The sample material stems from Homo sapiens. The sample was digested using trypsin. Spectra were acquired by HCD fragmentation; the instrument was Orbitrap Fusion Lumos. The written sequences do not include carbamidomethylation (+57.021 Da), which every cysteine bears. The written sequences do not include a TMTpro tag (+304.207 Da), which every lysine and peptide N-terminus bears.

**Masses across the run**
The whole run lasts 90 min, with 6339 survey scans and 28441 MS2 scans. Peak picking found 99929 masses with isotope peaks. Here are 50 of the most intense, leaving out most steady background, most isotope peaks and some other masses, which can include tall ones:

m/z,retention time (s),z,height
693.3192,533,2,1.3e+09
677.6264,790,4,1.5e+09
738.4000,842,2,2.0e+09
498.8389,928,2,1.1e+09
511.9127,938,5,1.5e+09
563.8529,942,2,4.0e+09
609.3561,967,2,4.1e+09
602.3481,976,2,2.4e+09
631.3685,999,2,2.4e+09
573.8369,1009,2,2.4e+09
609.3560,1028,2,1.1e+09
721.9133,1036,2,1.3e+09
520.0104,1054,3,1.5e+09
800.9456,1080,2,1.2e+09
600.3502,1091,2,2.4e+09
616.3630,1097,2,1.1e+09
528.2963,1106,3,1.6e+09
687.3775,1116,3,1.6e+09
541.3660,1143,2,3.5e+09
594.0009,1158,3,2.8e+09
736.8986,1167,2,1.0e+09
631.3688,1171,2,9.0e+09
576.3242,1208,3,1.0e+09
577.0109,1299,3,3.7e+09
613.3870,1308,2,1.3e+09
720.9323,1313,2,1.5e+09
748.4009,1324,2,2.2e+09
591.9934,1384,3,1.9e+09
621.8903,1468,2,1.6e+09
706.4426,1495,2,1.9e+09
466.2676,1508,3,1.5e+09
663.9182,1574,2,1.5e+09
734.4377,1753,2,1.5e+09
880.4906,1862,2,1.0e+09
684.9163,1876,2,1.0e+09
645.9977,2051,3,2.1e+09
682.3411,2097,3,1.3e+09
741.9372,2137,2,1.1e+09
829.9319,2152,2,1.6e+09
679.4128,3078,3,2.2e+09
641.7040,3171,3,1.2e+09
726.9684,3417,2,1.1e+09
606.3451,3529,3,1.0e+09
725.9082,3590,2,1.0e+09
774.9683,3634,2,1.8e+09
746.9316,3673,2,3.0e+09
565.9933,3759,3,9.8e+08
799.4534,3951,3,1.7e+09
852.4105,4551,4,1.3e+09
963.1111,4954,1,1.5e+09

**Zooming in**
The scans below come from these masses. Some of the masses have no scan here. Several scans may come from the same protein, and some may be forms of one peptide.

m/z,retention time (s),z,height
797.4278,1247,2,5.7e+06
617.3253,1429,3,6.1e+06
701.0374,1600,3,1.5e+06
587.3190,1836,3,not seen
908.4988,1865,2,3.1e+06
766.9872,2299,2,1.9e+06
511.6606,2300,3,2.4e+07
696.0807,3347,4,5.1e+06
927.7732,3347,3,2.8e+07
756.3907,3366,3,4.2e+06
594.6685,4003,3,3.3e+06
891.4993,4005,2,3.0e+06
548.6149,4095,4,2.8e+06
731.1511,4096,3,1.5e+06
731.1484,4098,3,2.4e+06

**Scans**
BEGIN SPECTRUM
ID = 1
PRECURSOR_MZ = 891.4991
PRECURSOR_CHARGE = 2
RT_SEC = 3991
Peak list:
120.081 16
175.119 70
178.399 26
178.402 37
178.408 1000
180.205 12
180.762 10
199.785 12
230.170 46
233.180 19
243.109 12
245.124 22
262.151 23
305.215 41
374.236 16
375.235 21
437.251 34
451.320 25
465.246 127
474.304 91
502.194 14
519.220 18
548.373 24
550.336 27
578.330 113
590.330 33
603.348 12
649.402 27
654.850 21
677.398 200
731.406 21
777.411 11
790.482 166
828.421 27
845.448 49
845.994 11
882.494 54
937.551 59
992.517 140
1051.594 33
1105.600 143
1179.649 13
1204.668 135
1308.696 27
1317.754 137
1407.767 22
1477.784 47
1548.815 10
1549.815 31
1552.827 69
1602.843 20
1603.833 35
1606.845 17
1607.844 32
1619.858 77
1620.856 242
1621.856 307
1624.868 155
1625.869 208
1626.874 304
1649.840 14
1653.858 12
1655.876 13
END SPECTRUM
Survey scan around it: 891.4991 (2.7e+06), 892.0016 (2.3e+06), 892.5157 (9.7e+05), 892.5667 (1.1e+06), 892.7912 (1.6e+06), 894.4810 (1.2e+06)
Fragment ions:
y1 +R	175.12
y2 +S	262.15
y3 +I	375.24
y4 +V	474.30
y5 +E	603.35
y6 +Q	731.41
y7 +N	845.45
y8 +F	992.52
y9 +I	1105.60
y10 +V	1204.67
y11 +L	1317.75
b1 +C	465.25
b2 +L	578.33
b3 +V	677.40
b4 +I	790.48
b5 +F	937.55
b6 +N	1051.59
b7 +Q	1179.65
b8 +E	1308.70
b9 +V	1407.77
y2-NH3	245.12
y7-NH3	828.42
a1	437.25
a2	550.34
a3	649.40
p-H2O 2+	882.49
internal FNQE	519.22
imm(F)	120.08
cleaved tag	305.22
Best candidate: CLVIFNQEVISR
Match confidence: almost certain, 99%
Protein: Paired amphipathic helix protein Sin3a (SIN3A, Q96ST3)

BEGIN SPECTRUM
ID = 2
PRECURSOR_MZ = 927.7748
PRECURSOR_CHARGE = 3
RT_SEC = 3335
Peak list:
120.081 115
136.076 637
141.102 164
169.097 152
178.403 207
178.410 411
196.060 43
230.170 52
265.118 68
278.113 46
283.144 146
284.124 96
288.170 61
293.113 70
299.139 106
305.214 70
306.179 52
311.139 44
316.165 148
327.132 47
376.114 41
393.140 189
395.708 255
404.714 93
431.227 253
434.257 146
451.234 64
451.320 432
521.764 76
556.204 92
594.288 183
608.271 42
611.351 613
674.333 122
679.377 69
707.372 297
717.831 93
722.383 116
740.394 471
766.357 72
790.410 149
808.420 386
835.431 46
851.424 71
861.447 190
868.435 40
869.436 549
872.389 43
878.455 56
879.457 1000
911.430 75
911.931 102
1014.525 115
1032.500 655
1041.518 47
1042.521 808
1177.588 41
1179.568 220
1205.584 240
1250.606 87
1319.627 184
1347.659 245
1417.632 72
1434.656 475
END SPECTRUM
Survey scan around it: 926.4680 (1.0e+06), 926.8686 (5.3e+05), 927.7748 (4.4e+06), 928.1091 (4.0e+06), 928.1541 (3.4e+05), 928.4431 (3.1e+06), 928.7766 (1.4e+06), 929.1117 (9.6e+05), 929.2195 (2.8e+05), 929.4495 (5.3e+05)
Fragment ions:
y1 +K	451.32
y2 +C	611.35
y2 2+	306.18
y3 +E	740.39
y4 +E	869.44
y5 +Y	1032.50
y6 +F	1179.57
y7 +A	1250.61
y8 +P	1347.66
y8 2+	674.33
b1 +E	434.26
b2 +C	594.29
b3 +L	707.37
b4 +T	808.42
b5 +A	879.46
b6 +Y	1042.52
b7 +Y	1205.58
b8 +N	1319.63
b9 +D	1434.66
y3-H2O	722.38
y4-H2O	851.42
b4-H2O	790.41
b5-H2O	861.45
b9-NH3	1417.63
a3	679.38
a6	1014.53
a7	1177.59
internal PA-CO	141.10
internal PA	169.10
internal YE-CO	265.12
internal YN	278.11
internal FY-CO	283.14
internal DPA	284.12
internal YE	293.11
internal YY-CO	299.14
internal FY	311.14
internal PAF	316.17
internal YY	327.13
internal YND	393.14
internal YYND	556.20
internal PAFYE	608.27
imm(F)	120.08
imm(Y)	136.08
cleaved tag	305.21
Best candidate: ECLTAYYNDPAFYEECK
Match confidence: almost certain, 99%
Protein: COX assembly mitochondrial protein homolog (CMC1, Q7Z7K0)

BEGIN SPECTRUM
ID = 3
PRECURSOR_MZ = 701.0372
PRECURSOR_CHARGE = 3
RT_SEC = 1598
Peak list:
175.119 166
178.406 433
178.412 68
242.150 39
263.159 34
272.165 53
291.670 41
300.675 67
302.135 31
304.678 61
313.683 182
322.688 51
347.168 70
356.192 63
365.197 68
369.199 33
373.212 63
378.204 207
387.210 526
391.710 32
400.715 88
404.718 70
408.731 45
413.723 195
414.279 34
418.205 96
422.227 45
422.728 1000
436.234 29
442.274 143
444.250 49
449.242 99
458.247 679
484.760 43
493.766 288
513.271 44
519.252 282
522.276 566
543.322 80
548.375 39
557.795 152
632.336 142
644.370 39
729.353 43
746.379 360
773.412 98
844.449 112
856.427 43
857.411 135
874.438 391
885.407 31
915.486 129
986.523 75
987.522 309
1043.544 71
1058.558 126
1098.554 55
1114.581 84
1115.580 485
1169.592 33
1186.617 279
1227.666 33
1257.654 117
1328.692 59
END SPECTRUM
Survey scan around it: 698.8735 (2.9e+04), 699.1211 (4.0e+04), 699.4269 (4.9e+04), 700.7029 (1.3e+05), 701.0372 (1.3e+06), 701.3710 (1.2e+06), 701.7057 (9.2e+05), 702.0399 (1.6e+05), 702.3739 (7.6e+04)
Fragment ions:
y1 +R	175.12
y3 +GD	347.17
y4 +A	418.21
y5 +T	519.25
y6 +I	632.34
y7 +N	746.38
y8 +Q	874.44
y9 +L	987.52
y10 +A	1058.56
y11 +G	1115.58
y12 +A	1186.62
y13 +A	1257.65
y14 +A	1328.69
b1 +H	442.27
b2 +T	543.32
b2 2+	272.17
b3 +T	644.37
b3 2+	322.69
b4 +E	773.41
b4 2+	387.21
b5 +A	844.45
b5 2+	422.73
b6 +A	915.49
b6 2+	458.25
b7 +A	986.52
b7 2+	493.77
b8 +G	1043.54
b8 2+	522.28
b9 +A	1114.58
b9 2+	557.80
b10 +L	1227.67
y7-NH3	729.35
y8-H2O	856.43
y8-NH3	857.41
y11-NH3	1098.55
y12-NH3	1169.59
b2-H2O 2+	263.16
b3-H2O 2+	313.68
b4-H2O 2+	378.20
b5-H2O 2+	413.72
b6-H2O 2+	449.24
b7-H2O 2+	484.76
b8-H2O 2+	513.27
a1	414.28
internal LQ	242.15
internal TEA	302.14
internal LQN	356.19
Best candidate: HTTEAAAGALQNITAGDR
Match confidence: almost certain, 99%
Protein: Plakophilin-3 (PKP3, Q9Y446)

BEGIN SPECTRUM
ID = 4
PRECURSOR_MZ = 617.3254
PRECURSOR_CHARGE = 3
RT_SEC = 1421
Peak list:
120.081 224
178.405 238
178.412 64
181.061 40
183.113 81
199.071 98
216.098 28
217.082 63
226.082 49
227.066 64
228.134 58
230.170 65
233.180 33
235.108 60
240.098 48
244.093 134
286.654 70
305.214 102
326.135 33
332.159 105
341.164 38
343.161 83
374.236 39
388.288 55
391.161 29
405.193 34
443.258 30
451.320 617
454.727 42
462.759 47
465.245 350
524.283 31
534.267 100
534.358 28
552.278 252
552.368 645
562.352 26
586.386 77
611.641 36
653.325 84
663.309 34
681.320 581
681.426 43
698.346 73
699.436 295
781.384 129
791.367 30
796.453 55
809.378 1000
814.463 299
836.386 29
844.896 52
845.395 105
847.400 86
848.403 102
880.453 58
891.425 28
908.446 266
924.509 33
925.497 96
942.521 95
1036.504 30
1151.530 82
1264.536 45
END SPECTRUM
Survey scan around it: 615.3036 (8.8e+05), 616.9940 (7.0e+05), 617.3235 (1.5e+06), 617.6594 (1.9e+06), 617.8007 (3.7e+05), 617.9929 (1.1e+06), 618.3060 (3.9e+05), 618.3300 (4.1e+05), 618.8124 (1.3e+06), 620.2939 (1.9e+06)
Fragment ions:
y1 +K	451.32
y2 +T	552.37
y3 +F	699.44
y4 +D	814.46
y5 +Q	942.52
b1 +C	465.25
b2 +S	552.28
b3 +E	681.32
b4 +Q	809.38
b5 +V	908.45
b6 +Q	1036.50
b7 +D	1151.53
y2-H2O	534.36
y3-H2O	681.43
y4-H2O	796.45
y5-H2O	924.51
y5-NH3	925.50
y5-H2O 2+	462.76
b2-H2O	534.27
b3-H2O	663.31
b4-H2O	791.37
b5-NH3	891.43
a2	524.28
a3	653.33
a4	781.38
a5	880.45
internal SE-H2O	199.07
internal QD-CO	216.10
internal SE	217.08
internal QV	228.13
internal QD	244.09
internal VQD	343.16
internal QDF	391.16
imm(F)	120.08
cleaved tag	305.21
Best candidate: CSEQVQDFTK
Match confidence: almost certain, 99%
Protein: COX assembly mitochondrial protein homolog (CMC1, Q7Z7K0)

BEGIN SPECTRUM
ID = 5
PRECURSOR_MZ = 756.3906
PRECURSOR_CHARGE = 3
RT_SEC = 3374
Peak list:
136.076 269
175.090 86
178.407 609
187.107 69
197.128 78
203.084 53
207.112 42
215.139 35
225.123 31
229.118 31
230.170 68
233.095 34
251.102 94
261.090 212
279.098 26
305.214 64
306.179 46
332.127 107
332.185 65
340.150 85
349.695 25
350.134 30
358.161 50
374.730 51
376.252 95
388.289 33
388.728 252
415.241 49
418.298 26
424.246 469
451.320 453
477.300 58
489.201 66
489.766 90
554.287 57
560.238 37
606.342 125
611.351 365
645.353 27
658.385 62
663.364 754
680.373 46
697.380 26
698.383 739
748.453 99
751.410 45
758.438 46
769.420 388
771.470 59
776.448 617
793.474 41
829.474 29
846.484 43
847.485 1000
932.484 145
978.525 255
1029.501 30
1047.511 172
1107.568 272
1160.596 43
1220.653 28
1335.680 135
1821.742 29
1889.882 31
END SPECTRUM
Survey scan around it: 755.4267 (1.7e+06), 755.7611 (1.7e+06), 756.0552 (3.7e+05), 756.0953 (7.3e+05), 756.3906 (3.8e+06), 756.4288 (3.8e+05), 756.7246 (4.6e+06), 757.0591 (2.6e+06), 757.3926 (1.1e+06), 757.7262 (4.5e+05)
Fragment ions:
y1 +K	451.32
y2 +C	611.35
y2 2+	306.18
y3 +S	698.38
y3 2+	349.70
y4 +A	769.42
y5 +Y	932.48
y6 +D	1047.51
y7 +I	1160.60
b1 +A	376.25
b2 +T	477.30
b3 +E	606.34
b4 +G	663.36
b5 +I	776.45
b6 +A	847.49
b7 +M	978.53
b8 +E	1107.57
b9 +I	1220.65
b10 +D	1335.68
y3-H2O	680.37
y4-H2O	751.41
y6-H2O	1029.50
b4-H2O	645.35
b5-H2O	758.44
b6-H2O	829.47
a5	748.45
internal AM-CO	175.09
internal AM	203.08
internal ID	229.12
internal ME-CO	233.10
internal DY-CO	251.10
internal ME	261.09
internal DY	279.10
internal AME	332.13
internal EID-H2O	340.15
internal DYA	350.13
internal EID	358.16
internal MEID	489.20
imm(Y)	136.08
cleaved tag	305.21
Best candidate: ATEGIAMEIDYASCK
Match confidence: almost certain, 99%
Protein: Paired amphipathic helix protein Sin3a (SIN3A, Q96ST3)

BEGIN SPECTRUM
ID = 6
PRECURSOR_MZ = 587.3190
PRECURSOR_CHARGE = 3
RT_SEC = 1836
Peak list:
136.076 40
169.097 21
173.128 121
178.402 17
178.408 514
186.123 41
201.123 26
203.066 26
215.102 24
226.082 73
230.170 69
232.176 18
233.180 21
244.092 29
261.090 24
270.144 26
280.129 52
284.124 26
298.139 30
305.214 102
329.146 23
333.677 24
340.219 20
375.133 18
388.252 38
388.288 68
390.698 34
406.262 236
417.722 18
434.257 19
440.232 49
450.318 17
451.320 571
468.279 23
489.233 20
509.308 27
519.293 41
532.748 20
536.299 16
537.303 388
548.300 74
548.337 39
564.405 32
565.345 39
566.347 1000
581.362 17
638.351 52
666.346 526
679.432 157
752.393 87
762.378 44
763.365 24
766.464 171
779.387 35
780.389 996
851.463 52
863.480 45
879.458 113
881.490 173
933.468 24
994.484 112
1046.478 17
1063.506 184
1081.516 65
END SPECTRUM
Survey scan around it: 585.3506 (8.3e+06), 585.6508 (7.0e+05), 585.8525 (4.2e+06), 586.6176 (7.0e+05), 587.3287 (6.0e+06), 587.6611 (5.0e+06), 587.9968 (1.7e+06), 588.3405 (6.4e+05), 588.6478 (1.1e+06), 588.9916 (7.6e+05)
Fragment ions:
y1 +K	451.32
y2 +D	566.35
y3 +L	679.43
y3 2+	340.22
y4 +S	766.46
y5 +D	881.49
b1 +T	406.26
b2 +M	537.30
b3 +E	666.35
b4 +N	780.39
b5 +V	879.46
b6 +D	994.48
b7 +S	1081.52
y2-H2O	548.34
y5-H2O	863.48
b2-H2O	519.29
b4-H2O	762.38
b4-NH3	763.37
b7-H2O	1063.51
a2	509.31
a3	638.35
a4	752.39
a5	851.46
internal SL-CO	173.13
internal SL	201.12
internal DS	203.07
internal VD	215.10
internal EN-H2O	226.08
internal EN	244.09
internal ME	261.09
internal NVD	329.15
internal MEN	375.13
cleaved tag	305.21
Best candidate: TMENVDSLDK
Match confidence: almost certain, 99%
Protein: Paired amphipathic helix protein Sin3a (SIN3A, Q96ST3)

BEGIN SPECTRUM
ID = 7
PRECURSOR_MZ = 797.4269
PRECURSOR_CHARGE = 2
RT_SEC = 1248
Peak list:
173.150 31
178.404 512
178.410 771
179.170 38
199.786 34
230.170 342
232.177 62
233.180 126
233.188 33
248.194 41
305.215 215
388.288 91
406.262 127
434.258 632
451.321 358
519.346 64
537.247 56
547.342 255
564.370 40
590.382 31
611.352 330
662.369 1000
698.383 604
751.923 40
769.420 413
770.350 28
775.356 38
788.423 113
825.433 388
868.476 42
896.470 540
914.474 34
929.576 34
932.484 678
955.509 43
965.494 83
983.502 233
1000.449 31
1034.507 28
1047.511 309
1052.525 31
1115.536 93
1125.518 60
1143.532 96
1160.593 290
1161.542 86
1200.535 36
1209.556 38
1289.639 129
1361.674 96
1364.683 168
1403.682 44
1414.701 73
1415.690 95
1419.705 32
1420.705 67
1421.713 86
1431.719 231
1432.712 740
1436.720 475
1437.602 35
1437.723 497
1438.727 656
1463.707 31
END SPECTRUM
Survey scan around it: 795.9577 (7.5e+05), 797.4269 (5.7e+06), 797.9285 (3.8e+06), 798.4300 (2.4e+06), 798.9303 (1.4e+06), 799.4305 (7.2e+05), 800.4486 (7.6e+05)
Against scan 5, this peptide measures about 673.31 Da lighter. Recurring here: scan 5's y1, y2, y3, y4, y5, y6 and y7. Moved by the same mass: scan 5's b8 to 434.26 (b1 here), b9 to 547.34 (b2 here), b10 to 662.37 (b3 here).
Fragment ions:
y1 +K	451.32
y2 +C	611.35
y3 +S	698.38
y4 +A	769.42
y5 +Y	932.48
y6 +D	1047.51
y7 +I	1160.59
b1 +E	434.26
b2 +I	547.34
b3 +D	662.37
b4 +Y	825.43
b5 +A	896.47
b6 +S	983.50
b7 +C	1143.53
y5-H2O	914.47
b6-H2O	965.49
b7-H2O	1125.52
a1	406.26
a2	519.35
a5	868.48
a6	955.51
a7	1115.54
p-H2O 2+	788.42
cleaved tag	305.22
Best candidate: EIDYASCK
Match confidence: almost certain, 99%
Protein: Paired amphipathic helix protein Sin3a (SIN3A, Q96ST3) (or a close relative)

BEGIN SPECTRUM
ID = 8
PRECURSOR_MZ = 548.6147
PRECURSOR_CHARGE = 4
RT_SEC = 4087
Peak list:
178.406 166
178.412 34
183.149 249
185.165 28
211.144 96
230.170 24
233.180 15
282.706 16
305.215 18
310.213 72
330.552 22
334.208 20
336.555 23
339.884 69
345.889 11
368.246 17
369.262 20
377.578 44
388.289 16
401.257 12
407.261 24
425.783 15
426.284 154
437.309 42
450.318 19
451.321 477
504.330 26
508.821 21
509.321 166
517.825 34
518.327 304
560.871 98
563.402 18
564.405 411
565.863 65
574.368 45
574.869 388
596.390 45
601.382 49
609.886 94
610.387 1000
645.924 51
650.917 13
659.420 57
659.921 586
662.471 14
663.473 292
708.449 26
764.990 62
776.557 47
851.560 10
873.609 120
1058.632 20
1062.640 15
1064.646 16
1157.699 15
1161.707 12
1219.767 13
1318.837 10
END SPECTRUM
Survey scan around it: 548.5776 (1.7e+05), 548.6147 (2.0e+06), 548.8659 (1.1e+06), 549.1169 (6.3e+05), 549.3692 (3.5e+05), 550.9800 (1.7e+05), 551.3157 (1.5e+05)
Fragment ions:
y1 +K	451.32
y2 +L	564.41
y2 2+	282.71
y3 +V	663.47
y4 +I	776.56
y5 +P	873.61
y5 2+	437.31
b1 2+ +K	369.26
b2 +N	851.56
b2 2+	426.28
b4 2+ +PS	518.33
b5 2+ +I	574.87
b6 +A	1219.77
b6 2+	610.39
b7 +V	1318.84
b7 2+	659.92
b8 2+ +P	708.45
b9 2+ +I	764.99
b4-H2O 2+	509.32
b5-H2O 2+	565.86
b6-H2O 2+	601.38
b7-H2O 2+	650.92
internal PI-CO	183.15
internal PI	211.14
internal VPI	310.21
cleaved tag	305.22
Best candidate: KNPSIAVPIVLK
Match confidence: almost certain, 99%
Protein: Paired amphipathic helix protein Sin3a (SIN3A, Q96ST3)

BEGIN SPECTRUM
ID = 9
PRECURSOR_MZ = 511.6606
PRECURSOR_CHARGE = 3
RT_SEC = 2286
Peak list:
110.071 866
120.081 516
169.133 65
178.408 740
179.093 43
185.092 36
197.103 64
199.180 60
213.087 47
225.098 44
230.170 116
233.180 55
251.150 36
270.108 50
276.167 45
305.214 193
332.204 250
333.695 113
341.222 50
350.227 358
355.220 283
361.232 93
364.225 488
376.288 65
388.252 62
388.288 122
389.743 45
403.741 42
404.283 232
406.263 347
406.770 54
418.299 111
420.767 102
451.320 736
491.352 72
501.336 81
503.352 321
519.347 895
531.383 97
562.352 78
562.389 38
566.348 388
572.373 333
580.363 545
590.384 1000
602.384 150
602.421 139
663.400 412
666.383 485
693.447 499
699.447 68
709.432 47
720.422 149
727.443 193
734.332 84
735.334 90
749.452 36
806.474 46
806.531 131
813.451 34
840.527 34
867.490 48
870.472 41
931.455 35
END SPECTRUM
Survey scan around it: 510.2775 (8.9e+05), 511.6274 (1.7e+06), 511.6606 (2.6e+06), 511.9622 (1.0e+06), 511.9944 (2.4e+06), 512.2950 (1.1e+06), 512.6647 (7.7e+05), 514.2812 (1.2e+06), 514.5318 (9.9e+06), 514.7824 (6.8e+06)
Fragment ions:
y1 +K	451.32
y2 +E	580.36
y3 +I	693.45
y4 +L	806.53
b1 +V	404.28
b2 +V	503.35
b3 +S	590.38
b4 +H	727.44
b4 2+	364.23
b5 +L	840.53
b5 2+	420.77
y2-H2O	562.35
b3-H2O	572.37
b4-H2O	709.43
b4-H2O 2+	355.22
a1	376.29
a3	562.39
a4	699.45
internal SH-CO	197.10
internal SH	225.10
internal HL	251.15
imm(H)	110.07
cleaved tag	305.21
Best candidate: VVSHLIEK
Match confidence: almost certain, 99%
Protein: Plakophilin-3 (PKP3, Q9Y446)

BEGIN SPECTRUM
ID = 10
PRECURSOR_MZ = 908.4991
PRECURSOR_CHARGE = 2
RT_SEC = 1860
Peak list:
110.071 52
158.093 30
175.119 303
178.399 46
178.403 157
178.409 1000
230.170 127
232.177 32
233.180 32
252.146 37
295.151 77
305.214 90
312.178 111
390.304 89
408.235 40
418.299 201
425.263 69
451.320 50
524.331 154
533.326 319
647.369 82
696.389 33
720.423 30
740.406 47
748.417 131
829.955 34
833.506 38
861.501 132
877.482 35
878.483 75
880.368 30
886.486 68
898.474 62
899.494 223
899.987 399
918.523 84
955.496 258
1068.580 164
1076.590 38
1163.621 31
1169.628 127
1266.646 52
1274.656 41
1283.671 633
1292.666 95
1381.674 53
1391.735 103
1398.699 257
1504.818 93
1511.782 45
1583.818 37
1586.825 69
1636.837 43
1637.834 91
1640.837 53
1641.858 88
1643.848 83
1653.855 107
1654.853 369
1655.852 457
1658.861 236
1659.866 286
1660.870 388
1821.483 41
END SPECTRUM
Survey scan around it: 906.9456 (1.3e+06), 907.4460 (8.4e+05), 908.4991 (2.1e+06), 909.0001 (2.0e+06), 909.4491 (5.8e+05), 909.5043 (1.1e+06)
Fragment ions:
y1 +R	175.12
y2 +H	312.18
y3 +I	425.26
y4 +V	524.33
y6 +SE	740.41
y8 +GT	898.47
y9 +G	955.50
y10 +L	1068.58
y11 +T	1169.63
y12 +N	1283.67
y13 +D	1398.70
b1 +L	418.30
b2 +D	533.33
b3 +N	647.37
b4 +T	748.42
b5 +L	861.50
b6 +G	918.52
b8 +GT	1076.59
b9 +S	1163.62
b10 +E	1292.67
b11 +V	1391.74
b12 +I	1504.82
y1-NH3	158.09
y2-NH3	295.15
y3-NH3	408.24
y12-NH3	1266.65
y13-NH3	1381.67
b10-H2O	1274.66
a1	390.30
a4	720.42
a5	833.51
p-H2O 2+	899.49
p-NH3 2+	899.99
imm(H)	110.07
cleaved tag	305.21
Best candidate: LDNTLGGTSEVIHR
Match confidence: almost certain, 99%
Protein: Paired amphipathic helix protein Sin3a (SIN3A, Q96ST3)

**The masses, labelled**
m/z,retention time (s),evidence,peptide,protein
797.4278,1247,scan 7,EIDYASCK,SIN3A (or a close relative)
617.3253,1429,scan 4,CSEQVQDFTK,CMC1
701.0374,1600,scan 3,HTTEAAAGALQNITAGDR,PKP3
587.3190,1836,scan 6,TMENVDSLDK,SIN3A
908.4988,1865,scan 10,LDNTLGGTSEVIHR,SIN3A
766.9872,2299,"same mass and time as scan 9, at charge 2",VVSHLIEK,PKP3
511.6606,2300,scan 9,VVSHLIEK,PKP3
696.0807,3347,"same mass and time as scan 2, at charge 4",ECLTAYYNDPAFYEECK,CMC1
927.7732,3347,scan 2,ECLTAYYNDPAFYEECK,CMC1
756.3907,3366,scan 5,ATEGIAMEIDYASCK,SIN3A
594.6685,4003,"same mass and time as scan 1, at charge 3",CLVIFNQEVISR,SIN3A
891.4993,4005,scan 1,CLVIFNQEVISR,SIN3A
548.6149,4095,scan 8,KNPSIAVPIVLK,SIN3A
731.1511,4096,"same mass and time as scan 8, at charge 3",KNPSIAVPIVLK,SIN3A
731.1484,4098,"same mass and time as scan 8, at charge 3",KNPSIAVPIVLK,SIN3A

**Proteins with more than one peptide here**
- Scans 1, 5, 6, 7, 8 and 10: 6 peptides of Paired amphipathic helix protein Sin3a (SIN3A, Q96ST3). These scans cover residues 486-497, 538-552, 653-666, 686-697 and 1155-1164 of its 1273 residues. 1 of the peptides could also come from a close relative.
- Scans 2 and 4: 2 peptides of COX assembly mitochondrial protein homolog (CMC1, Q7Z7K0). These scans cover residues 31-40 and 62-78 of its 106 residues.
- Scans 3 and 9: 2 peptides of Plakophilin-3 (PKP3, Q9Y446). These scans cover residues 623-640 and 696-703 of its 797 residues.